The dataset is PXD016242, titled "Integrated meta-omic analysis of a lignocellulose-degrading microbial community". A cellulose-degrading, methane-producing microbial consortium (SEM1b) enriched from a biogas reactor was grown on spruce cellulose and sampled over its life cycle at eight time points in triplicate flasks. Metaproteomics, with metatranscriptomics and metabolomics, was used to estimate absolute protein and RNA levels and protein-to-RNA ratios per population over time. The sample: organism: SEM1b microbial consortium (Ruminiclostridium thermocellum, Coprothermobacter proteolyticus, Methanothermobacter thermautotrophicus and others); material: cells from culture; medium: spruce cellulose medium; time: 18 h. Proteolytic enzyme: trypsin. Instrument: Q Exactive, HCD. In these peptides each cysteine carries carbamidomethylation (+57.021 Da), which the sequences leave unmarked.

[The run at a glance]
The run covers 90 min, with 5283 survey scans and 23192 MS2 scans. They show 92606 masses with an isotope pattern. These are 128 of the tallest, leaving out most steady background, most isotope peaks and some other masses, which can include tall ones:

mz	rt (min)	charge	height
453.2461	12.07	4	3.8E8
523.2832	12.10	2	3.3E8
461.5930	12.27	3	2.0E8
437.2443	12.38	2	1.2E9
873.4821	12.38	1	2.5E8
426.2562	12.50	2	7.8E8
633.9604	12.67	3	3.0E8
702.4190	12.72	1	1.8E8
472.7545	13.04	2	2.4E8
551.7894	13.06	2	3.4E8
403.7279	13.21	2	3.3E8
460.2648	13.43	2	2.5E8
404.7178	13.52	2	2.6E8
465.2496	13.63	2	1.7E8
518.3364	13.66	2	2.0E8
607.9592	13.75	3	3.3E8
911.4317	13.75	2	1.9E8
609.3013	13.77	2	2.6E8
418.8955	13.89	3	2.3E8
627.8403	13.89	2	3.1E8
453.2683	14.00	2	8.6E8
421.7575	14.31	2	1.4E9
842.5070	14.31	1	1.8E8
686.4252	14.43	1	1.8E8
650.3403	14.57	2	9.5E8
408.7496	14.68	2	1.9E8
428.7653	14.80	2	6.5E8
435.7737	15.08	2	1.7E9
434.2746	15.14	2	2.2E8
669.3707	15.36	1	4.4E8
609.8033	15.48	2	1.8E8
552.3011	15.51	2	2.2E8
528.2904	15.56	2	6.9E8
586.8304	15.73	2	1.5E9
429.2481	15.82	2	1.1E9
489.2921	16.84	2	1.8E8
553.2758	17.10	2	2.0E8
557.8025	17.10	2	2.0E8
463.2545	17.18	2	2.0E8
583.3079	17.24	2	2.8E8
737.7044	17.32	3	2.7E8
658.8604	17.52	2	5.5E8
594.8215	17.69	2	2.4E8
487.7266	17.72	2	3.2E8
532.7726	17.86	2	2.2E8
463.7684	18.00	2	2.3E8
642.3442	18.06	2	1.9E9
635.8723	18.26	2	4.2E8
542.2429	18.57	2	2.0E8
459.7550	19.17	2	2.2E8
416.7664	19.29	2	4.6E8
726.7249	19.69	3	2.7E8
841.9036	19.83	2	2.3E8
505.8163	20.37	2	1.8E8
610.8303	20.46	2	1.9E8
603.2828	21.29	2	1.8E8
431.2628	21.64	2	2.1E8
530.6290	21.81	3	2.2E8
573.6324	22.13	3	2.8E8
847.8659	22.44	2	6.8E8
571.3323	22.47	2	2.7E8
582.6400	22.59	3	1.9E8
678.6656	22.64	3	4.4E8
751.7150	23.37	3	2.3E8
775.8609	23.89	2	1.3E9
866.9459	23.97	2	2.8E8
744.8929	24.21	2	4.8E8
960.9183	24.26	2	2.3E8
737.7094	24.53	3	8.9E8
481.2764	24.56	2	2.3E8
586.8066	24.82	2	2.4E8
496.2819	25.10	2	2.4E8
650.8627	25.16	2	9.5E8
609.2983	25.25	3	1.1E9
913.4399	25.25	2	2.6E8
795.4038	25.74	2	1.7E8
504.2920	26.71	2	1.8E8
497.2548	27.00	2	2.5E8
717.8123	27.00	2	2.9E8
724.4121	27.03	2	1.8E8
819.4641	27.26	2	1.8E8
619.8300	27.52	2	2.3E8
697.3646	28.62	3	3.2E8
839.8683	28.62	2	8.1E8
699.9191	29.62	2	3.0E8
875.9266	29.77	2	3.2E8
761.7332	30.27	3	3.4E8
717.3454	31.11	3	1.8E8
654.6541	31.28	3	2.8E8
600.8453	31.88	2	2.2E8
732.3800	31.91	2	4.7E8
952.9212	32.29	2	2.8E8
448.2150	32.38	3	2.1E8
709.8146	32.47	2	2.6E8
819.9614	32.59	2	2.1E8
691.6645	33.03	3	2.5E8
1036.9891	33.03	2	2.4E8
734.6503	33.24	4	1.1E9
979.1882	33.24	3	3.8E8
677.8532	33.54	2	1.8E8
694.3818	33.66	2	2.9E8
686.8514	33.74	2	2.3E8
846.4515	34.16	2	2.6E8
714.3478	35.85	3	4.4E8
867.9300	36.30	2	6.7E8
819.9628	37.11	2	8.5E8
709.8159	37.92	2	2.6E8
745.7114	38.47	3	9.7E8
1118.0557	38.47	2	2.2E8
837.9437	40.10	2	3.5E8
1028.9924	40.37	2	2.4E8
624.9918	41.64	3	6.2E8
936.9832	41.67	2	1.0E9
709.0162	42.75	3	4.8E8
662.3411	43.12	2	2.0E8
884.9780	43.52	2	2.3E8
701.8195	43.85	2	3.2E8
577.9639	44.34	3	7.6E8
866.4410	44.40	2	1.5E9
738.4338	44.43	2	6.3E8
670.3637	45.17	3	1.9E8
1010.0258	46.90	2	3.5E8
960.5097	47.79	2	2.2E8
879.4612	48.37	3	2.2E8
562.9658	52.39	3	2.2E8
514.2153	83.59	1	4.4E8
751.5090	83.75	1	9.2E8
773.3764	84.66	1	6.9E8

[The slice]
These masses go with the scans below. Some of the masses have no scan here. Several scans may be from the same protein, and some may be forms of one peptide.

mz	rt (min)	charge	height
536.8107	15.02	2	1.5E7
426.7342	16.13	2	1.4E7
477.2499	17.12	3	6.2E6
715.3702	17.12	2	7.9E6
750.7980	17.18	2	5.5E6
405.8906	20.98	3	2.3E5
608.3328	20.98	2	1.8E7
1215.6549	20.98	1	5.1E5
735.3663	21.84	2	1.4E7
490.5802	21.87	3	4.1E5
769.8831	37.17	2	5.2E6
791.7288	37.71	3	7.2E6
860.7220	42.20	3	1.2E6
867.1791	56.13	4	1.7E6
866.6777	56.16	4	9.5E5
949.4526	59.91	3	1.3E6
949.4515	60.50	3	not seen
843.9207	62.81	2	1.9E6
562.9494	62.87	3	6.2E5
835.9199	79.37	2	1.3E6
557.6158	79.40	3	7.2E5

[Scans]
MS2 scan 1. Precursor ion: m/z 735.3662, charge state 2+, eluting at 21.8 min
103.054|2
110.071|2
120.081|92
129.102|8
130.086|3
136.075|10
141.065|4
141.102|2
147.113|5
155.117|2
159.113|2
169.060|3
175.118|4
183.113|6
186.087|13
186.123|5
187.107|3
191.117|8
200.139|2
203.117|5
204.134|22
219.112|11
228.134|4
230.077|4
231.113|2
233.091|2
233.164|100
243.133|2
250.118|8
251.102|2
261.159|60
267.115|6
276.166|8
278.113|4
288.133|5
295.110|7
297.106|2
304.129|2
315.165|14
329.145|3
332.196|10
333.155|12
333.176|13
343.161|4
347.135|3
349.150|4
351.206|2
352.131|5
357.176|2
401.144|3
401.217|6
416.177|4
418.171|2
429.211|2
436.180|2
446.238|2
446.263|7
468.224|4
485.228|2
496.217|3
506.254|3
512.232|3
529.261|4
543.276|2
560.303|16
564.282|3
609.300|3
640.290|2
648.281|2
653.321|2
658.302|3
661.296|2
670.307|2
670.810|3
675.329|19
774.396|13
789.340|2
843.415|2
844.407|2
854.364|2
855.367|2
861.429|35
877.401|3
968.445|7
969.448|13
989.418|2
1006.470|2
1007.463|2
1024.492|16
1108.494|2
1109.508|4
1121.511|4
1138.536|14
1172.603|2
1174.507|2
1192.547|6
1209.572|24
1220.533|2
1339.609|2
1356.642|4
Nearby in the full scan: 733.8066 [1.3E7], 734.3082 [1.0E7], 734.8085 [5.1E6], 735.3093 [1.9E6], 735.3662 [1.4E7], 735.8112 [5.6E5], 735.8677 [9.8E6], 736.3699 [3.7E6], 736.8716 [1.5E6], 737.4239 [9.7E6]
What each peak is: 147.11 -> y1 +K, 204.13 -> y2 +G, 333.18 -> y3 +E, 446.26 -> y4 +L, 560.30 -> y5 +N, 675.33 -> y6 +D, 774.40 -> y7 +V, 861.43 -> y8 +S, 1138.54 -> y10 +NY, 1209.57 -> y11 +A, 1356.64 -> y12 +F, 261.16 -> b2 +IF, 332.20 -> b3 +A, 446.24 -> b4 +N, 609.30 -> b5 +Y, 129.10 -> y1-H2O, 130.09 -> y1-NH3, 186.12 -> y2-H2O, 187.11 -> y2-NH3, 315.17 -> y3-H2O, 543.28 -> y5-NH3, 658.30 -> y6-NH3, 843.42 -> y8-H2O, 844.41 -> y8-NH3, 1121.51 -> y10-NH3, 1192.55 -> y11-NH3, 1339.61 -> y12-NH3, 670.31 -> y12-NH3++, 429.21 -> b4-NH3, 1006.47 -> b9-H2O, 233.16 -> a2, 186.09 -> int(AN), 191.12 -> int(FA-CO), 200.14 -> int(NL-CO), 219.11 -> int(FA), 228.13 -> int(NL), 230.08 -> int(DN), 233.09 -> int(YS-H2O), 243.13 -> int(LE), 250.12 -> int(NY-CO), 251.10 -> int(YS), 278.11 -> int(NY), 329.15 -> int(VDN), 333.16 -> int(FAN), 343.16 -> int(DNL), 349.15 -> int(ANY), 357.18 -> int(NLE), 416.18 -> int(SVDN), 436.18 -> int(ANYS), 496.22 -> int(FANY), 120.08 -> Imm-F, 136.08 -> Imm-Y
Top candidate: IFANYSVDNLEGK - 99%
Protein: Glycogen synthase (glgA, A3DC42, Acetivibrio thermocellus)

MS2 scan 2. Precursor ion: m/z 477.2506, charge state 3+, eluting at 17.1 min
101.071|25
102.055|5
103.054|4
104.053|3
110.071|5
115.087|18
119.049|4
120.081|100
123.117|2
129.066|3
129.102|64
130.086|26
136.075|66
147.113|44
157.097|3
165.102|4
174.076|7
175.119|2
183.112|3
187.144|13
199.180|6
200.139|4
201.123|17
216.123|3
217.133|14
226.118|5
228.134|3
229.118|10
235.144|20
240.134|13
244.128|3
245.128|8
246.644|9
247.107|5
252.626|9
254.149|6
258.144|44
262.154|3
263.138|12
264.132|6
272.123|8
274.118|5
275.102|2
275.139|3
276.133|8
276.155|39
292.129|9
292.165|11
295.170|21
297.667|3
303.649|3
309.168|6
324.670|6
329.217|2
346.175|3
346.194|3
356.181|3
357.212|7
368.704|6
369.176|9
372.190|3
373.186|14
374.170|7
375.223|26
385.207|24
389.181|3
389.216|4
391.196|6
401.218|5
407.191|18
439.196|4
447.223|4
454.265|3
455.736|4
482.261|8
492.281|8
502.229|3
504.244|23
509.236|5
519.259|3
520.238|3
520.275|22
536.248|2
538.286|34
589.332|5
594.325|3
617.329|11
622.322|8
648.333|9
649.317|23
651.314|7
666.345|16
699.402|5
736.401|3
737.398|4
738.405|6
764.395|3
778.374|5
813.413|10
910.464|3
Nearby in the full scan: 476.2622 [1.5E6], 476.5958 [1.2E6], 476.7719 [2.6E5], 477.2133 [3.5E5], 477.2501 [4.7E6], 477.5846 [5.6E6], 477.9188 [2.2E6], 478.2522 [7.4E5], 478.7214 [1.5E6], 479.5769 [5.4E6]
What each peak is: 147.11 -> y1 +K, 276.16 -> y2 +E, 375.22 -> y3 +V, 538.29 -> y4 +Y, 666.35 -> y5 +Q, 813.41 -> y6 +F, 910.46 -> y7 +P, 455.74 -> y7++, 292.17 -> b2 +YK, 407.19 -> b3 +D, 520.28 -> b4 +I, 617.33 -> b5 +P, 309.17 -> b5++, 764.40 -> b6 +F, 129.10 -> y1-H2O, 130.09 -> y1-NH3, 258.14 -> y2-H2O, 357.21 -> y3-H2O, 648.33 -> y5-H2O, 649.32 -> y5-NH3, 324.67 -> y5-H2O++, 447.22 -> y7-NH3++, 275.14 -> b2-NH3, 389.18 -> b3-H2O, 519.26 -> b8-H2O++, 492.28 -> a4, 589.33 -> a5, 736.40 -> a6, 201.12 -> int(DI-CO), 217.13 -> int(PF-CO), 229.12 -> int(DI), 235.14 -> int(YV-CO), 244.13 -> int(KD), 245.13 -> int(PF), 263.14 -> int(YV), 264.13 -> int(QY-CO), 276.13 -> int(FQ), 292.13 -> int(QY), 373.19 -> int(PFQ), 391.20 -> int(QYV), 439.20 -> int(FQY), 454.27 -> int(KDIP), 520.24 -> int(QYVE), 536.25 -> int(PFQY), 101.07 -> Imm-Q, 102.06 -> Imm-E, 120.08 -> Imm-F, 136.08 -> Imm-Y
Top candidate: YKDIPFQYVEK - 99%
Protein: Glycogen synthase (glgA, A3DC42, Acetivibrio thermocellus)

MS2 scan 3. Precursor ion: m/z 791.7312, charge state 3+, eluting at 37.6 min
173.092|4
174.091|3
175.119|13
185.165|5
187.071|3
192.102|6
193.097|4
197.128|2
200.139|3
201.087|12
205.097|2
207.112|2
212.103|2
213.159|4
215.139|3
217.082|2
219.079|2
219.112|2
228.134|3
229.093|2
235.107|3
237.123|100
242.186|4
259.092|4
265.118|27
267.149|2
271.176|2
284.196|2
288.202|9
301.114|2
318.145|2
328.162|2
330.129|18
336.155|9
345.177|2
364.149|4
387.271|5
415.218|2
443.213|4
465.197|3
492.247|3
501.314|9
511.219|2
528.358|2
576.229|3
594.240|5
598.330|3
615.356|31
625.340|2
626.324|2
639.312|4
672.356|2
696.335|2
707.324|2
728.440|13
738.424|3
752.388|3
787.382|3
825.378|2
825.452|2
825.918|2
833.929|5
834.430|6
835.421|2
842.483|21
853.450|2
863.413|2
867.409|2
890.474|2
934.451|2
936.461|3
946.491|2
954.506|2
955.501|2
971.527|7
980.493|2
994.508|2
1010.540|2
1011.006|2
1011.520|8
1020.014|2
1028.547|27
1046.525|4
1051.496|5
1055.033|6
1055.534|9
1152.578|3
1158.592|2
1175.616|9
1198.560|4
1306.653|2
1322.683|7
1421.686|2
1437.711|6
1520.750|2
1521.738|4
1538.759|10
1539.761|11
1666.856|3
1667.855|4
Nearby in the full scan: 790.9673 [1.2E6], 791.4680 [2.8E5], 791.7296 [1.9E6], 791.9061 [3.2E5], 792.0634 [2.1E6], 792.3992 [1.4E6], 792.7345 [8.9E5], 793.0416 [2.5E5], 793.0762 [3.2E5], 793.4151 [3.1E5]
What each peak is: 175.12 -> y1 +R, 288.20 -> y2 +L, 387.27 -> y3 +V, 501.31 -> y4 +N, 615.36 -> y5 +N, 728.44 -> y6 +L, 842.48 -> y7 +N, 971.53 -> y8 +E, 1028.55 -> y9 +G, 1175.62 -> y10 +F, 1322.68 -> y11 +F, 1437.71 -> y12 +D, 1538.76 -> y13 +T, 1666.86 -> y14 +K, 833.93 -> y14++, 890.47 -> y15++ +I, 1055.03 -> y18++ +AEE, 265.12 -> b2 +TY, 336.16 -> b3 +A, 465.20 -> b4 +E, 594.24 -> b5 +E, 707.32 -> b6 +I, 835.42 -> b7 +K, 936.46 -> b8 +T, 1051.50 -> b9 +D, 1198.56 -> b10 +F, 271.18 -> y2-NH3, 598.33 -> y5-NH3, 825.45 -> y7-NH3, 954.51 -> y8-NH3, 1010.54 -> y9-H2O, 1011.52 -> y9-NH3, 1158.59 -> y10-NH3, 1520.75 -> y13-H2O, 1521.74 -> y13-NH3, 1011.01 -> y17-NH3++, 1046.53 -> y18-NH3++, 318.15 -> b3-H2O, 576.23 -> b5-H2O, 237.12 -> a2, 173.09 -> int(AE-CO), 185.17 -> int(VL-CO), 187.07 -> int(GE), 200.14 -> int(NL-CO), 201.09 -> int(AE), 205.10 -> int(FG), 207.11 -> int(YA-CO), 213.16 -> int(VL), 217.08 -> int(TD), 228.13 -> int(NL), 229.09 -> int(NN), 235.11 -> int(YA), 242.19 -> int(IK), 259.09 -> int(EE), 301.11 -> int(GEN), 328.16 -> int(NNV), 330.13 -> int(AEE), 345.18 -> int(KTD), 364.15 -> int(YAE), 443.21 -> int(AEEI), 492.25 -> int(KTDF), 511.22 -> int(TDFF), 834.43 -> y14++ 13C, 1055.53 -> y18++ 13C, 1539.76 -> y13 13C, 1667.86 -> y14 13C
Top candidate: TYAEEIKTDFFGENLNNVLR - 99%
Protein: Glycogen synthase (glgA, A3DC42, Acetivibrio thermocellus)

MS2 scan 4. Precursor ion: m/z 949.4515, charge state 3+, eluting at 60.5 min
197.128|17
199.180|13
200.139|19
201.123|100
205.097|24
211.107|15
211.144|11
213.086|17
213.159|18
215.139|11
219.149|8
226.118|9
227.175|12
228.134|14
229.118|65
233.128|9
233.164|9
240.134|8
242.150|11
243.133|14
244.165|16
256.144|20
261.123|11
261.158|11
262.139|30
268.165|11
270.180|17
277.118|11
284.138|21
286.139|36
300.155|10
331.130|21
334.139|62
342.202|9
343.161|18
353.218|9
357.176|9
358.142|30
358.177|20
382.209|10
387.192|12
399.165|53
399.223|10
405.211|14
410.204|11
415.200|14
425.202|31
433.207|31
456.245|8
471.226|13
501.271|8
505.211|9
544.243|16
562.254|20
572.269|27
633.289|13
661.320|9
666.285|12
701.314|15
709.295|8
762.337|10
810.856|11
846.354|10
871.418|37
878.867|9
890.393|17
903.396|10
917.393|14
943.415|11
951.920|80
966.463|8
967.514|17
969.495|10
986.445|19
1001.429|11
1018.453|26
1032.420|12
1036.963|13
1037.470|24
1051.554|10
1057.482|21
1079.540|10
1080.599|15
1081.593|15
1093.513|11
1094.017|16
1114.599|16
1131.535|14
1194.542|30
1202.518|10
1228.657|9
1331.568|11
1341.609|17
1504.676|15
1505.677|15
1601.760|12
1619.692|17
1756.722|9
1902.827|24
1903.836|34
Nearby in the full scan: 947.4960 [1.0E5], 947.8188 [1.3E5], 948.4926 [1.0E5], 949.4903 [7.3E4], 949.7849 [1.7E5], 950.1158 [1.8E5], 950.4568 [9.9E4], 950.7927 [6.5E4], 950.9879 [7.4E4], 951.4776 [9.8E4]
What each peak is: 262.14 -> y2 +DK, 425.20 -> y3 +Y, 572.27 -> y4 +F, 701.31 -> y5 +E, 871.42 -> y7 +GI, 986.45 -> y8 +D, 1057.48 -> y9 +A, 1194.54 -> y10 +H, 1341.61 -> y11 +F, 1504.68 -> y12 +Y, 1619.69 -> y13 +D, 903.40 -> y14++ +W, 1902.83 -> y15 +P, 951.92 -> y15++, 1036.96 -> y17++ +GL, 1093.51 -> y18++ +L, 229.12 -> b2 +EV, 433.21 -> b4 +FG, 562.25 -> b5 +E, 661.32 -> b6 +V, 211.11 -> b2-H2O, 358.18 -> b3-H2O, 415.20 -> b4-H2O, 544.24 -> b5-H2O, 201.12 -> a2, 405.21 -> a4, 268.17 -> int(GLP), 270.18 -> int(VLG), 286.14 -> int(GEV), 300.16 -> int(GIE), 334.14 -> int(FGE), 342.20 -> int(EVL), 357.18 -> int(ADGI), 399.17 -> int(PWD), 399.22 -> int(GEVL), 709.30 -> int(PWDYF), 846.35 -> int(PWDYFH), 1037.47 -> y17++ 13C, 1094.02 -> y18++ 13C, 1505.68 -> y12 13C, 1903.84 -> y15 13C
Top candidate: EVFGEVLGLPWDYFHADGIEFYDK - 99%
Protein: Glycogen synthase (glgA, A3DC42, Acetivibrio thermocellus)

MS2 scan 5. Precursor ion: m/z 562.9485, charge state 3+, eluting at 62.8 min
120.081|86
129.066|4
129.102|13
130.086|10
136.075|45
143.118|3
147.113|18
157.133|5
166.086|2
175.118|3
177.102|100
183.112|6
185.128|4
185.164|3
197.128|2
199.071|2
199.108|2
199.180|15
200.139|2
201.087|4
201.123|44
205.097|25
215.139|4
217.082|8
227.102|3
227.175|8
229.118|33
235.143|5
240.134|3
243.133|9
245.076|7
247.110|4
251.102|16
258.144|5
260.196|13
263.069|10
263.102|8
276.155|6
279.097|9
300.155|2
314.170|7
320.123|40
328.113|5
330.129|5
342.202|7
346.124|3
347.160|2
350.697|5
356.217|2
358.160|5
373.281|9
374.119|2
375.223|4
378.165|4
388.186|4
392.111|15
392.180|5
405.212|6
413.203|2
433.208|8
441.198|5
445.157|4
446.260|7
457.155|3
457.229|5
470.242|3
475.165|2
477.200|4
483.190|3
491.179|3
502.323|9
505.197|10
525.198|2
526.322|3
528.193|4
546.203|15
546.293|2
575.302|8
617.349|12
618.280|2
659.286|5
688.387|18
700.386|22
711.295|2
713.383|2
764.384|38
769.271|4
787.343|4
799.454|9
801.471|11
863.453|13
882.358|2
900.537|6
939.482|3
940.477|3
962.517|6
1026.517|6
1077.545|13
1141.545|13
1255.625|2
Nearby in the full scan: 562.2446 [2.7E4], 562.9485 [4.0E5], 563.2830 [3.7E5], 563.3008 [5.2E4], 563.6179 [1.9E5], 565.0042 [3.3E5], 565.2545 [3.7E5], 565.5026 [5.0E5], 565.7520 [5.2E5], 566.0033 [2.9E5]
What each peak is: 147.11 -> y1 +K, 260.20 -> y2 +L, 373.28 -> y3 +I, 502.32 -> y4 +E, 617.35 -> y5 +D, 764.38 -> y6 +M[+15.9949], 863.45 -> y7 +V, 1026.52 -> y8 +Y, 1141.55 -> y9 +D, 205.10 -> b2 +GF, 320.12 -> b3 +D, 433.21 -> b4 +L, 546.29 -> b5 +I, 129.10 -> y1-H2O, 130.09 -> y1-NH3, 700.39 -> y6-CH4SO, 799.45 -> y7-CH4SO, 962.52 -> y8-CH4SO, 1077.55 -> y9-CH4SO, 177.10 -> a2, 405.21 -> a4, 199.18 -> int(LI-CO), 201.12 -> int(DL-CO), 215.14 -> int(EI-CO), 227.18 -> int(LI), 229.12 -> int(DL), 243.13 -> int(EI), 245.08 -> int(DE), 247.11 -> int(VM[+15.9949]), 251.10 -> int(DY-CO), 263.07 -> int(M[+15.9949]D), 263.10 -> int(FD), 279.10 -> int(DY), 342.20 -> int(DLI), 356.22 -> int(EIL), 358.16 -> int(DEI), 378.17 -> int(DYV), 392.11 -> int(M[+15.9949]DE), 392.18 -> int(IDY), 457.23 -> int(DLID), 491.18 -> int(VM[+15.9949]DE), 505.20 -> int(M[+15.9949]DEI), 525.20 -> int(DYVM[+15.9949]), 120.08 -> Imm-F, 136.08 -> Imm-Y
Top candidate: GFDLIDYVM[+15.9949]DEILK - 99%
Protein: Glycogen synthase (glgA, A3DC42, Acetivibrio thermocellus)
Likely interfering peptide: TDEEAIQVILEAVEK/3 at m/z 562.97, with 217.08 -> b2, 276.16 -> y2, 346.12 -> b3, 375.22 -> y3, 446.26 -> y4, 475.17 -> b4, 546.20 -> b5, 575.30 -> y5, 659.29 -> b6, 688.39 -> y6, 787.34 -> b7, 801.47 -> y7, 900.54 -> y8

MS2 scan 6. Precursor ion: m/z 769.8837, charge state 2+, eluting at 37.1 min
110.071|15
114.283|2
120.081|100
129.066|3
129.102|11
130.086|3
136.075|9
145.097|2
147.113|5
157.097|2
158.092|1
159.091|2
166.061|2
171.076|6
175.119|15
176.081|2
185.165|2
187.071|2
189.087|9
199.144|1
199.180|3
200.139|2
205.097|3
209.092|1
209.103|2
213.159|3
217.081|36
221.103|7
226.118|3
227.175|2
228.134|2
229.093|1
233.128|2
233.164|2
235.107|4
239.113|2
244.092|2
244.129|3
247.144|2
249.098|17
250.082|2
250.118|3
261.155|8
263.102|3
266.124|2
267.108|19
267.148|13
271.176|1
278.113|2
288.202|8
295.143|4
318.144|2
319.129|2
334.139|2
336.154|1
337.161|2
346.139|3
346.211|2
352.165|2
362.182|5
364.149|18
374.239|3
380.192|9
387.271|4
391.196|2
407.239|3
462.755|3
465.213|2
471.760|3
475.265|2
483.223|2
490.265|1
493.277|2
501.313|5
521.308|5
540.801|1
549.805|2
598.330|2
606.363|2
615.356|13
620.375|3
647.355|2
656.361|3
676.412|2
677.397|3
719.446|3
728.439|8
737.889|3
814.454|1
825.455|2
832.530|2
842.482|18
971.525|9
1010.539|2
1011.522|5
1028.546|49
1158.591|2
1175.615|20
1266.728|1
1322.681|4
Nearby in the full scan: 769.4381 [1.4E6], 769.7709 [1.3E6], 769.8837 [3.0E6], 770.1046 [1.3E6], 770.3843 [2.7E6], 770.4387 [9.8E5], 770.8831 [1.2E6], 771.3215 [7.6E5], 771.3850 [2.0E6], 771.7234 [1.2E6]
Relative to scan 3, this peptide measures about 834.42 Da lighter. Recurring here: scan 3's y4, y5, y6, y7, y8, y9, y10 and y11. Shifted by that mass: that scan's b9 to 217.08 (b2 here), b10 to 364.15 (b3 here).
What each peak is: 175.12 -> y1 +R, 288.20 -> y2 +L, 387.27 -> y3 +V, 501.31 -> y4 +N, 615.36 -> y5 +N, 728.44 -> y6 +L, 842.48 -> y7 +N, 971.53 -> y8 +E, 1028.55 -> y9 +G, 1175.62 -> y10 +F, 1322.68 -> y11 +F, 217.08 -> b2 +TD, 364.15 -> b3 +F, 158.09 -> y1-NH3, 271.18 -> y2-NH3, 598.33 -> y5-NH3, 825.46 -> y7-NH3, 1010.54 -> y9-H2O, 1011.52 -> y9-NH3, 1158.59 -> y10-NH3, 346.14 -> b3-H2O, 189.09 -> a2, 336.15 -> a3, 185.17 -> int(VL-CO), 187.07 -> int(GE), 200.14 -> int(NL-CO), 205.10 -> int(FG), 213.16 -> int(VL), 228.13 -> int(NL), 229.09 -> int(NN), 235.11 -> int(DF-CO), 244.09 -> int(EN), 263.10 -> int(DF), 267.15 -> int(FF-CO), 295.14 -> int(FF), 334.14 -> int(FGE), 352.17 -> int(FFG), 120.08 -> Imm-F
Top candidate: TDFFGENLNNVLR - 99%
Protein: Glycogen synthase (glgA, A3DC42, Acetivibrio thermocellus)
Likely interfering peptide: EHILLAHQVGVNYIVVFLNK/3 at m/z 769.44, with 147.11 -> y1, 261.16 -> y2, 267.11 -> b2, 374.24 -> y3, 380.19 -> b3, 493.28 -> b4, 521.31 -> y4, 606.36 -> b5, 620.38 -> y5, 677.40 -> b6, 719.45 -> y6, 814.45 -> b7, 832.53 -> y7

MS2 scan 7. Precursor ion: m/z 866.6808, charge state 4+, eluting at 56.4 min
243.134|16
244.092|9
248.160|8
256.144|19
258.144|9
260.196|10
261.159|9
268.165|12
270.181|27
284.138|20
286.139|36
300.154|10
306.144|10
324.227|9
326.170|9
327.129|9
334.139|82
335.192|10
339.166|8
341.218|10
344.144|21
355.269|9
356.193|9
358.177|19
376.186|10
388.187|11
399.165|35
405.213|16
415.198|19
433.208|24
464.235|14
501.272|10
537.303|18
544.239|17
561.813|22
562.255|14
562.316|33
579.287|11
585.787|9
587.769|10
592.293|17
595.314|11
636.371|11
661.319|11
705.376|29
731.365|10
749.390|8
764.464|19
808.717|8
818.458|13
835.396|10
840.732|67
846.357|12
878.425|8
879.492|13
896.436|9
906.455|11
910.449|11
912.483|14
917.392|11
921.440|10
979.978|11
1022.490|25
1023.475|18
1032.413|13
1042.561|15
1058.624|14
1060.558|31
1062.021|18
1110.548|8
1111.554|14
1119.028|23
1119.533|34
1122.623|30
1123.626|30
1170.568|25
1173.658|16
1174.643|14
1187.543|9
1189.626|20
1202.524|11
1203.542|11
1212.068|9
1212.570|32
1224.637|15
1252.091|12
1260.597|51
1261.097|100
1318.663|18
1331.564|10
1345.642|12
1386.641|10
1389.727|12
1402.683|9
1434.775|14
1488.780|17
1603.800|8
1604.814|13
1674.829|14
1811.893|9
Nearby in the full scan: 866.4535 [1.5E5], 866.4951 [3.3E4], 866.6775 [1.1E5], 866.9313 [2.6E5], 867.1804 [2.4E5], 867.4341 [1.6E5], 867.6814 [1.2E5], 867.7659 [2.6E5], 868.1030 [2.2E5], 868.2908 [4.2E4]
Compared with scan 4, this peptide measures about 617.36 Da heavier. Recurring here: that scan's b4, b5 and b6. Moved by the same mass: scan 4's y2 to 879.49 (y7 here), y3 to 1042.56 (y8 here), y4 to 1189.63 (y9 here), y5 to 1318.66 (y10 here), y7 to 1488.78 (y12 here).
What each peak is: 260.20 -> y2 +LK, 537.30 -> y4 +NY, 636.37 -> y5 +V, 764.46 -> y6 +K, 879.49 -> y7 +D, 1042.56 -> y8 +Y, 1189.63 -> y9 +F, 595.31 -> y9++, 1318.66 -> y10 +E, 1488.78 -> y12 +GI, 1603.80 -> y13 +D, 1674.83 -> y14 +A, 1811.89 -> y15 +H, 906.46 -> y15++, 979.98 -> y16++ +F, 1119.03 -> y18++ +DY, 1212.07 -> y19++ +W, 1260.60 -> y20++ +P, 840.73 -> y20+++, 878.43 -> y21+++ +L, 1345.64 -> y22++ +G, 376.19 -> b3 +EVF, 433.21 -> b4 +G, 562.26 -> b5 +E, 661.32 -> b6 +V, 1203.54 -> y19-NH3++, 1252.09 -> y20-NH3++, 358.18 -> b3-H2O, 415.20 -> b4-H2O, 544.24 -> b5-H2O, 405.21 -> a4, 244.09 -> int(ADG), 268.17 -> int(GLP), 270.18 -> int(VLG), 286.14 -> int(GEV), 300.15 -> int(GIE), 334.14 -> int(FGE), 399.17 -> int(PWD), 846.36 -> int(PWDYFH), 1119.53 -> y18++ 13C, 1261.10 -> y20++ 13C, 1604.81 -> y13 13C
Top candidate: EVFGEVLGLPWDYFHADGIEFYDKVNYLK - 99%
Protein: Glycogen synthase (glgA, A3DC42, Acetivibrio thermocellus)

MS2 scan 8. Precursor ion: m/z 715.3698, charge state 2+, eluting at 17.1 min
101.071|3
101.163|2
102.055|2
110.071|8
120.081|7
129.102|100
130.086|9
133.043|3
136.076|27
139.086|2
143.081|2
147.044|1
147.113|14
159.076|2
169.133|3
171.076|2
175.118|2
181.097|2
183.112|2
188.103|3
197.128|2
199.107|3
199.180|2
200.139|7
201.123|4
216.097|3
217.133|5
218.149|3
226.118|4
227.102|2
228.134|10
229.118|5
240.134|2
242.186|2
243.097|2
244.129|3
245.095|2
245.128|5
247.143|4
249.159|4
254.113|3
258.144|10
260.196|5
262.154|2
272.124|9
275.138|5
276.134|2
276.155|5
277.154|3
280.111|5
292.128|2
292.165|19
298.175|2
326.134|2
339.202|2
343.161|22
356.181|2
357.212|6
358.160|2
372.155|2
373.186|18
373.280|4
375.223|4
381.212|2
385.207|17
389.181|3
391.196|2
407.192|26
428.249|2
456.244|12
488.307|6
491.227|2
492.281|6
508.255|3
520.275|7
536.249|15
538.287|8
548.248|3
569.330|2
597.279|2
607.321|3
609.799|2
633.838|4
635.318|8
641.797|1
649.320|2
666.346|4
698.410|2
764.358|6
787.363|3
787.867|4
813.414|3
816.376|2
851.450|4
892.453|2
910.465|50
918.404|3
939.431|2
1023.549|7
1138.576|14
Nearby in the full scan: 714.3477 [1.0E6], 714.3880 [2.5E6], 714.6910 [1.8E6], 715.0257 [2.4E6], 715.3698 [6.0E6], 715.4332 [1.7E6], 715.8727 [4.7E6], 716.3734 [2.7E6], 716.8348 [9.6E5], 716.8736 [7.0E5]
Same neutral mass as scan 2, in a different charge state and at about the same time. Shared peaks include that scan's b4, y1, y2, y3, y4, y5, y6 and y7.
What each peak is: 147.11 -> y1 +K, 276.16 -> y2 +E, 375.22 -> y3 +V, 538.29 -> y4 +Y, 666.35 -> y5 +Q, 813.41 -> y6 +F, 910.47 -> y7 +P, 1023.55 -> y8 +I, 1138.58 -> y9 +D, 633.84 -> y10++ +K, 292.17 -> b2 +YK, 407.19 -> b3 +D, 520.28 -> b4 +I, 892.45 -> b7 +PFQ, 129.10 -> y1-H2O, 130.09 -> y1-NH3, 258.14 -> y2-H2O, 357.21 -> y3-H2O, 649.32 -> y5-NH3, 275.14 -> b2-NH3, 389.18 -> b3-H2O, 492.28 -> a4, 373.19 -> int(PFQ), 391.20 -> int(QYV), 536.25 -> int(PFQY), 635.32 -> int(PFQYV), 764.36 -> int(PFQYVE), 101.07 -> Imm-Q, 102.06 -> Imm-E, 120.08 -> Imm-F, 136.08 -> Imm-Y
Top candidate: YKDIPFQYVEK - 99%
Protein: Glycogen synthase (glgA, A3DC42, Acetivibrio thermocellus)

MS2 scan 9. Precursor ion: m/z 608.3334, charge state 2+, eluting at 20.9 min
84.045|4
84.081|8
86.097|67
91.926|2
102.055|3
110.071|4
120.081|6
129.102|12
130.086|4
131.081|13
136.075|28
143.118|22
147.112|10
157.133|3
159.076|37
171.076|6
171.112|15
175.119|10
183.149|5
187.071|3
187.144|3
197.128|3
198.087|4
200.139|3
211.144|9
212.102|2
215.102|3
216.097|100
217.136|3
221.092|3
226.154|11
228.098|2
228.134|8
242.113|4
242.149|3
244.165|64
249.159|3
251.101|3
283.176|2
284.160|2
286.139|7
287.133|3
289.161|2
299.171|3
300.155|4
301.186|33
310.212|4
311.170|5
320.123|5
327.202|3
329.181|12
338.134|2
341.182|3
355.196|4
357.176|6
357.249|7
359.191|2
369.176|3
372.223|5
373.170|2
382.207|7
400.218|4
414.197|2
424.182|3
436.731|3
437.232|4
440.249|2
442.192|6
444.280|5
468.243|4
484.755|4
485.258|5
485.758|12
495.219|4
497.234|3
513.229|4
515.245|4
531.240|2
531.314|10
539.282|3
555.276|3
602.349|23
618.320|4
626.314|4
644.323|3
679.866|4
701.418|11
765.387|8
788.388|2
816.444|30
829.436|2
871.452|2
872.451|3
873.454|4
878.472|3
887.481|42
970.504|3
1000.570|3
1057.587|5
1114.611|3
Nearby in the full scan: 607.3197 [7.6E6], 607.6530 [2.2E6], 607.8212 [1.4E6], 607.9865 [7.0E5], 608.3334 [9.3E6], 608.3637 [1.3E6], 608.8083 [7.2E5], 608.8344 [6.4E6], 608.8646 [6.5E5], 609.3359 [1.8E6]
What each peak is: 147.11 -> y1 +K, 244.17 -> y2 +P, 357.25 -> y3 +L, 444.28 -> y4 +S, 531.31 -> y5 +S, 602.35 -> y6 +A, 701.42 -> y7 +V, 816.44 -> y8 +D, 887.48 -> y9 +A, 1000.57 -> y10 +L, 1057.59 -> y11 +G, 1114.61 -> y12 +G, 159.08 -> b2 +TG, 216.10 -> b3 +G, 329.18 -> b4 +L, 400.22 -> b5 +A, 515.25 -> b6 +D, 129.10 -> y1-H2O, 130.09 -> y1-NH3, 226.15 -> y2-H2O, 198.09 -> b3-H2O, 311.17 -> b4-H2O, 382.21 -> b5-H2O, 497.23 -> b6-H2O, 131.08 -> a2, 301.19 -> a4, 372.22 -> a5, 143.12 -> int(GL-CO), 171.11 -> int(GL), 183.15 -> int(LP-CO), 187.07 -> int(AD), 211.14 -> int(LP), 215.10 -> int(DV), 228.13 -> int(GGL), 242.15 -> int(GLA), 286.14 -> int(ADV), 299.17 -> int(GGLA), 300.16 -> int(LAD), 357.18 -> int(GLAD), 359.19 -> int(ASSL), 373.17 -> int(DVAS), 84.08 -> Imm-K-NH3, 86.10 -> Imm-L/I
Top candidate: TGGLADVASSLPK - 99%
Protein: Glycogen synthase (glgA, A3DC42, Acetivibrio thermocellus)

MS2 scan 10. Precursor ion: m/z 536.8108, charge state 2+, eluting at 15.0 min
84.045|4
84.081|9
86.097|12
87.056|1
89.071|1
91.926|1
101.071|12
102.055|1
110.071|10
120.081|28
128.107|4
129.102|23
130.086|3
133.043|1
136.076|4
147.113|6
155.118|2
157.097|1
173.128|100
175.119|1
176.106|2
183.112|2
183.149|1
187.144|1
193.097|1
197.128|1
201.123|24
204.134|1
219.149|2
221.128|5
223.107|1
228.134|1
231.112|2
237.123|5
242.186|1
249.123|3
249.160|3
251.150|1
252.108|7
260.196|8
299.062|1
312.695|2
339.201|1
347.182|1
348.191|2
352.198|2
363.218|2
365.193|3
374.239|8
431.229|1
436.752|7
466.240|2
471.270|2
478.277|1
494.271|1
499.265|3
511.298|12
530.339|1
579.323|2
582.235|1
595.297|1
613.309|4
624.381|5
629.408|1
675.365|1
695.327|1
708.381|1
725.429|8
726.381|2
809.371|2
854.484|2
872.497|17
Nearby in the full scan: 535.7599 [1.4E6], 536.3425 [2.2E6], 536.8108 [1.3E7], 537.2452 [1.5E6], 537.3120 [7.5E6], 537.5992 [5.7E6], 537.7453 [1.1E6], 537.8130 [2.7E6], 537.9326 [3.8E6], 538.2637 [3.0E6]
What each peak is: 147.11 -> y1 +K, 260.20 -> y2 +L, 374.24 -> y3 +N, 511.30 -> y4 +H, 624.38 -> y5 +I, 312.70 -> y5++, 725.43 -> y6 +T, 363.22 -> y6++, 872.50 -> y7 +F, 436.75 -> y7++, 201.12 -> b2 +TV, 348.19 -> b3 +F, 129.10 -> y1-H2O, 130.09 -> y1-NH3, 242.19 -> y2-H2O, 494.27 -> y4-NH3, 854.48 -> y7-H2O, 183.11 -> b2-H2O, 431.23 -> b4-H2O, 173.13 -> a2, 221.13 -> int(FT-CO), 228.13 -> int(NL), 231.11 -> int(FT-H2O), 249.12 -> int(FT), 251.15 -> int(IH), 252.11 -> int(HN), 352.20 -> int(TIH), 365.19 -> int(IHN), 466.24 -> int(TIHN), 478.28 -> int(IHNL), 499.27 -> int(FTIH), 84.08 -> Imm-K-NH3, 86.10 -> Imm-L/I, 87.06 -> Imm-N, 110.07 -> Imm-H, 120.08 -> Imm-F
Top candidate: TVFTIHNLK - 99%
Protein: Glycogen synthase (glgA, A3DC42, Acetivibrio thermocellus)

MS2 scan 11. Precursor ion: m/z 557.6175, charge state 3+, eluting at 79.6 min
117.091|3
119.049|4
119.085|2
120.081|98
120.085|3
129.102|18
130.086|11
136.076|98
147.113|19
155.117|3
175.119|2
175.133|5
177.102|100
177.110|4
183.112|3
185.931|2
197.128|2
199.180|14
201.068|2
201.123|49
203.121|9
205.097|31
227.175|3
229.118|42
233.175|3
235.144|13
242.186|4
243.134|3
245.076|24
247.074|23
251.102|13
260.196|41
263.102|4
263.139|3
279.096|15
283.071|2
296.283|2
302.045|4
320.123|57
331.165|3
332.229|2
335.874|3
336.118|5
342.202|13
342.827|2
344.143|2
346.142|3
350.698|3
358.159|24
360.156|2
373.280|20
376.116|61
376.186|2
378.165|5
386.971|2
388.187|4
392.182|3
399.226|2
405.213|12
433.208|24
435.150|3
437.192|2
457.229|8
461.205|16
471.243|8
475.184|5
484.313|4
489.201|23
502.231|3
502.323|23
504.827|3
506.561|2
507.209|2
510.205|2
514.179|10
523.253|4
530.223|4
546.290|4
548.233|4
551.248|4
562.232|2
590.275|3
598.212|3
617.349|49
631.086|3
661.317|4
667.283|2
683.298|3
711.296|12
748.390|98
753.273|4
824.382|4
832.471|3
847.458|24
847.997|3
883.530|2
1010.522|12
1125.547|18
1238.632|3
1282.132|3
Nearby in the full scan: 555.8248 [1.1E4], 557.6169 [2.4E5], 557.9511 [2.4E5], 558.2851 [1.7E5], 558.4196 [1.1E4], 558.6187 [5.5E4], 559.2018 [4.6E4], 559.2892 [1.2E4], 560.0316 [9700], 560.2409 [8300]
Compared with scan 5, the neutral mass is about 15.99 Da lighter. The peaks in common include scan 5's b3, b4, b5, y1, y2, y3, y4 and y5. Shifted by that mass: scan 5's y6 to 748.39, y7 to 847.46, y8 to 1010.52, y9 to 1125.55.
What each peak is: 147.11 -> y1 +K, 260.20 -> y2 +L, 373.28 -> y3 +I, 502.32 -> y4 +E, 617.35 -> y5 +D, 748.39 -> y6 +M, 847.46 -> y7 +V, 1010.52 -> y8 +Y, 1125.55 -> y9 +D, 1238.63 -> y10 +I, 205.10 -> b2 +GF, 320.12 -> b3 +D, 433.21 -> b4 +L, 546.29 -> b5 +I, 661.32 -> b6 +D, 824.38 -> b7 +Y, 129.10 -> y1-H2O, 130.09 -> y1-NH3, 242.19 -> y2-H2O, 484.31 -> y4-H2O, 177.10 -> a2, 405.21 -> a4, 199.18 -> int(LI-CO), 201.12 -> int(DL-CO), 227.18 -> int(LI), 229.12 -> int(DL), 235.14 -> int(YV-CO), 243.13 -> int(EI), 245.08 -> int(DE), 247.07 -> int(MD), 251.10 -> int(DY-CO), 263.10 -> int(FD), 263.14 -> int(YV), 279.10 -> int(DY), 342.20 -> int(DLI), 346.14 -> int(VMD), 358.16 -> int(DEI), 376.12 -> int(MDE), 376.19 -> int(FDL), 378.17 -> int(DYV), 392.18 -> int(IDY), 457.23 -> int(DLID), 471.24 -> int(DEIL), 475.18 -> int(VMDE), 489.20 -> int(MDEI), 120.08 -> Imm-F, 136.08 -> Imm-Y
Top candidate: GFDLIDYVMDEILK - 99%
Protein: Glycogen synthase (glgA, A3DC42, Acetivibrio thermocellus)

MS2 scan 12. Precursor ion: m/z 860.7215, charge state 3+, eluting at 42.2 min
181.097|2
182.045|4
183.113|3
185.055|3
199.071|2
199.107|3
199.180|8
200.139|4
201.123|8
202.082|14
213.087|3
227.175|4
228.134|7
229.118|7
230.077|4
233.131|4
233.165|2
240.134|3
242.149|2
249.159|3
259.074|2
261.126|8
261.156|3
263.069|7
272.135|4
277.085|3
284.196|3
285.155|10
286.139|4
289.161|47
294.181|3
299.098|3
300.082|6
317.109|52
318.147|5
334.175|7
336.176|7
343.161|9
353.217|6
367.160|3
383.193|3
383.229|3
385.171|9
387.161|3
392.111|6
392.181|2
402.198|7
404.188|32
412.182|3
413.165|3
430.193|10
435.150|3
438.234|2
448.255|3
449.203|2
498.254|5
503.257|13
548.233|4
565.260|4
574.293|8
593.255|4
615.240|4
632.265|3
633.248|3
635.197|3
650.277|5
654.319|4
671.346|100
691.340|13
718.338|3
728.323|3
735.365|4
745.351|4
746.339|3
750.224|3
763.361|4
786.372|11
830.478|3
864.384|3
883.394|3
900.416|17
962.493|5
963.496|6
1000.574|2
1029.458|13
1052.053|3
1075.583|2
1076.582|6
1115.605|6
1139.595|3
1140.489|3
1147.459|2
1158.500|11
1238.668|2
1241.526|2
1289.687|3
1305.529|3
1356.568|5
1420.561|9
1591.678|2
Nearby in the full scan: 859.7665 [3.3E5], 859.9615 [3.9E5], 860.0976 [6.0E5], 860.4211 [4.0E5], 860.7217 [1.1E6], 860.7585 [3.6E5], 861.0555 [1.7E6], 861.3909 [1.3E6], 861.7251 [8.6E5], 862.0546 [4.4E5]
What each peak is: 289.16 -> y2 +NR, 404.19 -> y3 +D, 503.26 -> y4 +V, 574.29 -> y5 +A, 671.35 -> y6 +P, 336.18 -> y6++, 786.37 -> y7 +D, 900.42 -> y8 +N, 1029.46 -> y9 +E, 1158.50 -> y10 +E, 1305.53 -> y11 +M[+15.9949], 1420.56 -> y12 +D, 202.08 -> b2 +SN, 317.11 -> b3 +D, 430.19 -> b4 +L, 593.26 -> b5 +Y, 650.28 -> b6 +G, 763.36 -> b7 +I, 272.14 -> y2-NH3, 387.16 -> y3-NH3, 654.32 -> y6-NH3, 883.39 -> y8-NH3, 1140.49 -> y10-H2O, 1356.57 -> y12-CH4SO, 185.06 -> b2-NH3, 299.10 -> b3-H2O, 300.08 -> b3-NH3, 412.18 -> b4-H2O, 413.17 -> b4-NH3, 632.27 -> b6-H2O, 633.25 -> b6-NH3, 745.35 -> b7-H2O, 746.34 -> b7-NH3, 402.20 -> a4, 565.26 -> a5, 735.37 -> a7, 199.18 -> int(IL-CO), 200.14 -> int(LN-CO), 201.12 -> int(DL-CO), 213.09 -> int(DP), 227.18 -> int(IL), 228.13 -> int(LN), 229.12 -> int(DL), 230.08 -> int(ND), 259.07 -> int(M[+15.9949]E-H2O), 263.07 -> int(DM[+15.9949]), 277.09 -> int(M[+15.9949]E), 284.20 -> int(GIL), 285.16 -> int(LNG), 286.14 -> int(GID), 334.18 -> int(LYG), 343.16 -> int(NDL), 383.19 -> int(DPAV), 392.11 -> int(DM[+15.9949]E), 392.18 -> int(DLY), 449.20 -> int(DLYG)
Top candidate: SNDLYGILNGIDM[+15.9949]EENDPAVDNR - 99%
Protein: Glycogen synthase (glgA, A3DC42, Acetivibrio thermocellus)
Likely interfering peptide: M[+15.9949]LGINVIGTIPAFDGGK/2 at m/z 859.96, with 261.13 -> b2, 261.16 -> y3, 318.15 -> b3, 691.34 -> y7, 962.49 -> y10, 1075.58 -> y11

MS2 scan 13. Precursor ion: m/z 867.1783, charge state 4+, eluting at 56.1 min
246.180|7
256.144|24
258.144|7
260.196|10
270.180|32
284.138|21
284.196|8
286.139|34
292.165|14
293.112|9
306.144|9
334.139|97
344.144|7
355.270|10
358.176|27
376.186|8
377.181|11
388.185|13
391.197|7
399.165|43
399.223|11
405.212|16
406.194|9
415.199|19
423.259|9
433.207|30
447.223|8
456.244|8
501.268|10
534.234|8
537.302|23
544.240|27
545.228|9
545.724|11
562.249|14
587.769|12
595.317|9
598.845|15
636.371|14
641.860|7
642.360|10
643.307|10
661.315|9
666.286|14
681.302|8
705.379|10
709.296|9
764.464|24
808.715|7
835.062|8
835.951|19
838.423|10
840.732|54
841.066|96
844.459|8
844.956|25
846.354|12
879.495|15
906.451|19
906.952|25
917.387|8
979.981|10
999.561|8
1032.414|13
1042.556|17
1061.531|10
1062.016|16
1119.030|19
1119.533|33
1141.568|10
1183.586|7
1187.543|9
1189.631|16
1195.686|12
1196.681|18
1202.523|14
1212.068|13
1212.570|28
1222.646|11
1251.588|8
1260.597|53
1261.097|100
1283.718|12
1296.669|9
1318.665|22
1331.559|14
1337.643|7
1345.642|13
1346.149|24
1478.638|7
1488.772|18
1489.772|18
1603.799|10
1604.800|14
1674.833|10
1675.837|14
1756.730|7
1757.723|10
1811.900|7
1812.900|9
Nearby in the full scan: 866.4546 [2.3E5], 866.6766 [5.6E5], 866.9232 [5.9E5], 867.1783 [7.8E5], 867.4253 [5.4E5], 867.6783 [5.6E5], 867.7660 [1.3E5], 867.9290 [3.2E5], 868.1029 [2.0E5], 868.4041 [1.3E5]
What each peak is: 260.20 -> y2 +LK, 423.26 -> y3 +Y, 537.30 -> y4 +N, 636.37 -> y5 +V, 764.46 -> y6 +K, 879.50 -> y7 +D, 1042.56 -> y8 +Y, 1189.63 -> y9 +F, 595.32 -> y9++, 1318.67 -> y10 +E, 1488.77 -> y12 +GI, 1603.80 -> y13 +D, 1674.83 -> y14 +A, 1811.90 -> y15 +H, 906.45 -> y15++, 979.98 -> y16++ +F, 1119.03 -> y18++ +DY, 1212.07 -> y19++ +W, 1260.60 -> y20++ +P, 840.73 -> y20+++, 1345.64 -> y22++ +GL, 376.19 -> b3 +EVF, 433.21 -> b4 +G, 562.25 -> b5 +E, 661.32 -> b6 +V, 1251.59 -> y20-H2O++, 358.18 -> b3-H2O, 415.20 -> b4-H2O, 544.24 -> b5-H2O, 643.31 -> b6-H2O, 405.21 -> a4, 270.18 -> int(VLG), 284.20 -> int(LGL), 286.14 -> int(GEV), 334.14 -> int(FGE), 377.18 -> int(VNY), 391.20 -> int(NYL), 399.17 -> int(PWD), 399.22 -> int(GEVL), 447.22 -> int(GIEF), 709.30 -> int(PWDYF), 846.35 -> int(PWDYFH), 841.07 -> y20+++ 13C, 906.95 -> y15++ 13C, 1119.53 -> y18++ 13C, 1212.57 -> y19++ 13C, 1261.10 -> y20++ 13C, 1346.15 -> y22++ 13C, 1489.77 -> y12 13C, 1604.80 -> y13 13C, 1675.84 -> y14 13C, 1812.90 -> y15 13C
Top candidate: EVFGEVLGLPWDYFHADGIEFYDKVNYLK via the M+2 peak - 99%
Protein: Glycogen synthase (glgA, A3DC42, Acetivibrio thermocellus)

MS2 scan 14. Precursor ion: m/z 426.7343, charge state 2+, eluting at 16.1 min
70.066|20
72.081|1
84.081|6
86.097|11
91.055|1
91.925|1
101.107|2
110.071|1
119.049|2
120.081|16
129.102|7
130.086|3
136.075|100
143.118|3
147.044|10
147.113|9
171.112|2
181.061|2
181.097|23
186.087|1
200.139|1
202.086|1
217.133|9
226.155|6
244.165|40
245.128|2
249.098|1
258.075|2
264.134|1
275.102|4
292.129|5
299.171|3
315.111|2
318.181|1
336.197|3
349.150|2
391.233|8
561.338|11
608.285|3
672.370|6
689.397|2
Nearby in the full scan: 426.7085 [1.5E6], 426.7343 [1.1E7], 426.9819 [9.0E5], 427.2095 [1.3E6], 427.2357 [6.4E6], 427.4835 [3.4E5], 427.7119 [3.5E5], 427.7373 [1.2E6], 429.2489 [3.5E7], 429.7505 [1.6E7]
What each peak is: 147.11 -> y1 +K, 244.17 -> y2 +P, 391.23 -> y3 +F, 561.34 -> y5 +GI, 689.40 -> y6 +Q, 292.13 -> b2 +YQ, 349.15 -> b3 +G, 129.10 -> y1-H2O, 130.09 -> y1-NH3, 226.16 -> y2-H2O, 672.37 -> y6-NH3, 275.10 -> b2-NH3, 264.13 -> a2, 143.12 -> int(GI-CO), 171.11 -> int(GI), 186.09 -> int(QG), 217.13 -> int(FP-CO), 245.13 -> int(FP), 299.17 -> int(QGI), 318.18 -> int(GIF), 70.07 -> Imm-P, 84.08 -> Imm-K-NH3, 86.10 -> Imm-L/I, 101.11 -> Imm-K, 120.08 -> Imm-F, 136.08 -> Imm-Y
Top candidate: YQGIFPK - 99%
Protein: Glycogen synthase (glgA, A3DC42, Acetivibrio thermocellus)

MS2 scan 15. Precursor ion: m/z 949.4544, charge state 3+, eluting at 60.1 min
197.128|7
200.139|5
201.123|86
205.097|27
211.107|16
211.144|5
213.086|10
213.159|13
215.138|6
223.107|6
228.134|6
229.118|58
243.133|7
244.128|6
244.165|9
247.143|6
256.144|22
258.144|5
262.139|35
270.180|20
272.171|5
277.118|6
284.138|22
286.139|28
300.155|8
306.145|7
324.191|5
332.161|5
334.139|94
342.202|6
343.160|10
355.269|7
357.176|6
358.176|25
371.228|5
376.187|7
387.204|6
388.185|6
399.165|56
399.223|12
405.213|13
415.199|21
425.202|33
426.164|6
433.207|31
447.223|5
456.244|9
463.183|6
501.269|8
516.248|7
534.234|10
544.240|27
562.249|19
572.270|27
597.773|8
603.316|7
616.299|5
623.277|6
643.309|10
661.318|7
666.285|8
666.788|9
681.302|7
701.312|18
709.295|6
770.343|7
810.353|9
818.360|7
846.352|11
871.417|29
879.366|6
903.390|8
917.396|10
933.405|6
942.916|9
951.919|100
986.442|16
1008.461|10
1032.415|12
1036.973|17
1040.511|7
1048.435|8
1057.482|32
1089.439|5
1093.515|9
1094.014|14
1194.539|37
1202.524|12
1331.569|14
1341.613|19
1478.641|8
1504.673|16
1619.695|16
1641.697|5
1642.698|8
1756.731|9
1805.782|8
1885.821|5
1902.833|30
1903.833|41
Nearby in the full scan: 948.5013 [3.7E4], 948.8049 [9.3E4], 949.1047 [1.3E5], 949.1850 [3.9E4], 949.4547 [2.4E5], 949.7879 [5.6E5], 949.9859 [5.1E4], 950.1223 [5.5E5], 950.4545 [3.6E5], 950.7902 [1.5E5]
The same precursor as scan 4 and at about the same time. Shared peaks include scan 4's y11, y12, y13, y14++, y15, y15++, y17++ and y18++.
What each peak is: 262.14 -> y2 +DK, 425.20 -> y3 +Y, 572.27 -> y4 +F, 701.31 -> y5 +E, 871.42 -> y7 +GI, 986.44 -> y8 +D, 1057.48 -> y9 +A, 1194.54 -> y10 +H, 597.77 -> y10++, 1341.61 -> y11 +F, 1504.67 -> y12 +Y, 1619.70 -> y13 +D, 810.35 -> y13++, 1805.78 -> y14 +W, 903.39 -> y14++, 1902.83 -> y15 +P, 951.92 -> y15++, 1008.46 -> y16++ +L, 1036.97 -> y17++ +G, 1093.52 -> y18++ +L, 229.12 -> b2 +EV, 376.19 -> b3 +F, 433.21 -> b4 +G, 562.25 -> b5 +E, 661.32 -> b6 +V, 244.13 -> y2-H2O, 942.92 -> y15-H2O++, 211.11 -> b2-H2O, 358.18 -> b3-H2O, 415.20 -> b4-H2O, 544.24 -> b5-H2O, 643.31 -> b6-H2O, 201.12 -> a2, 405.21 -> a4, 205.10 -> int(FG), 211.14 -> int(LP), 213.16 -> int(VL), 215.14 -> int(IE-CO), 243.13 -> int(IE), 247.14 -> int(VF), 256.14 -> int(PW-CO), 270.18 -> int(VLG), 277.12 -> int(EF), 284.14 -> int(PW), 286.14 -> int(GEV), 300.16 -> int(GIE), 324.19 -> int(EVL-H2O), 334.14 -> int(FGE), 342.20 -> int(EVL), 357.18 -> int(ADGI), 399.17 -> int(PWD), 399.22 -> int(GEVL), 426.16 -> int(DYF), 447.22 -> int(GIEF), 709.30 -> int(PWDYF), 846.35 -> int(PWDYFH), 1094.01 -> y18++ 13C, 1903.83 -> y15 13C
Top candidate: EVFGEVLGLPWDYFHADGIEFYDK - 99%
Protein: Glycogen synthase (glgA, A3DC42, Acetivibrio thermocellus)

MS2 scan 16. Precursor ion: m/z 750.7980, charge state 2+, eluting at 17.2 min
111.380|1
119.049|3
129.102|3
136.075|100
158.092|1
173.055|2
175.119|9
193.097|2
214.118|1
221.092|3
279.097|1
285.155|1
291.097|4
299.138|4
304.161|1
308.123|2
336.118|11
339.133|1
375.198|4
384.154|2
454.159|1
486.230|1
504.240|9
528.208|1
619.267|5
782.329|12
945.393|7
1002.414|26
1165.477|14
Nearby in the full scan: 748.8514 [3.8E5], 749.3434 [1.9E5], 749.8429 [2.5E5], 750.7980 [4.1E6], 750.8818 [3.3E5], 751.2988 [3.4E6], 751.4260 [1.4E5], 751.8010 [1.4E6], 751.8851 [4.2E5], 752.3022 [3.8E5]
What each peak is: 175.12 -> y1 +R, 304.16 -> y2 +E, 375.20 -> y3 +A, 504.24 -> y4 +E, 619.27 -> y5 +D, 782.33 -> y6 +Y, 945.39 -> y7 +Y, 1002.41 -> y8 +G, 1165.48 -> y9 +Y, 173.06 -> b2 +DG, 336.12 -> b3 +Y, 158.09 -> y1-NH3, 486.23 -> y4-H2O, 308.12 -> a3, 193.10 -> int(GY-CO), 221.09 -> int(GY), 279.10 -> int(YD), 384.15 -> int(GYY), 136.08 -> Imm-Y
Top candidate: DGYYGYYDEAER - 99%
Protein: Glycogen synthase (glgA, A3DC42, Acetivibrio thermocellus)

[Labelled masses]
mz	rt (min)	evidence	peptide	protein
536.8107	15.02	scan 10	TVFTIHNLK	glgA
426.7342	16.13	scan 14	YQGIFPK	glgA
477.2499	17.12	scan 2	YKDIPFQYVEK	glgA
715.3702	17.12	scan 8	YKDIPFQYVEK	glgA
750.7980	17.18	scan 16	DGYYGYYDEAER	glgA
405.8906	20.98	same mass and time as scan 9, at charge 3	TGGLADVASSLPK	glgA
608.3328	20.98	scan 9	TGGLADVASSLPK	glgA
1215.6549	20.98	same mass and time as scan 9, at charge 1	TGGLADVASSLPK	glgA
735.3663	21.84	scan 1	IFANYSVDNLEGK	glgA
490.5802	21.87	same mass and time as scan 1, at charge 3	IFANYSVDNLEGK	glgA
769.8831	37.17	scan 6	TDFFGENLNNVLR	glgA
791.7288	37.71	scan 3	TYAEEIKTDFFGENLNNVLR	glgA
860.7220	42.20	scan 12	SNDLYGILNGIDM[+15.9949]EENDPAVDNR	glgA
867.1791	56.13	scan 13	EVFGEVLGLPWDYFHADGIEFYDKVNYLK via the M+2 peak	glgA
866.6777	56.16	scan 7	EVFGEVLGLPWDYFHADGIEFYDKVNYLK	glgA
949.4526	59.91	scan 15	EVFGEVLGLPWDYFHADGIEFYDK	glgA
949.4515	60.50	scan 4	EVFGEVLGLPWDYFHADGIEFYDK	glgA
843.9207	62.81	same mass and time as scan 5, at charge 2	GFDLIDYVM[+15.9949]DEILK	glgA
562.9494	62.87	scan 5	GFDLIDYVM[+15.9949]DEILK	glgA
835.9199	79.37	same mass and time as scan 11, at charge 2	GFDLIDYVMDEILK	glgA
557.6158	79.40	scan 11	GFDLIDYVMDEILK	glgA

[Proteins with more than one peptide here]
- Scans 1, 2, 3, 4, 5, 6, 7, 8, 9, 10, 11, 12, 13, 14, 15 and 16: 12 peptides of Glycogen synthase (glgA, A3DC42, Acetivibrio thermocellus). These scans cover residues 19-31, 47-57, 99-110, 161-205, 220-239, 242-277 and 310-323 of its 480 residues.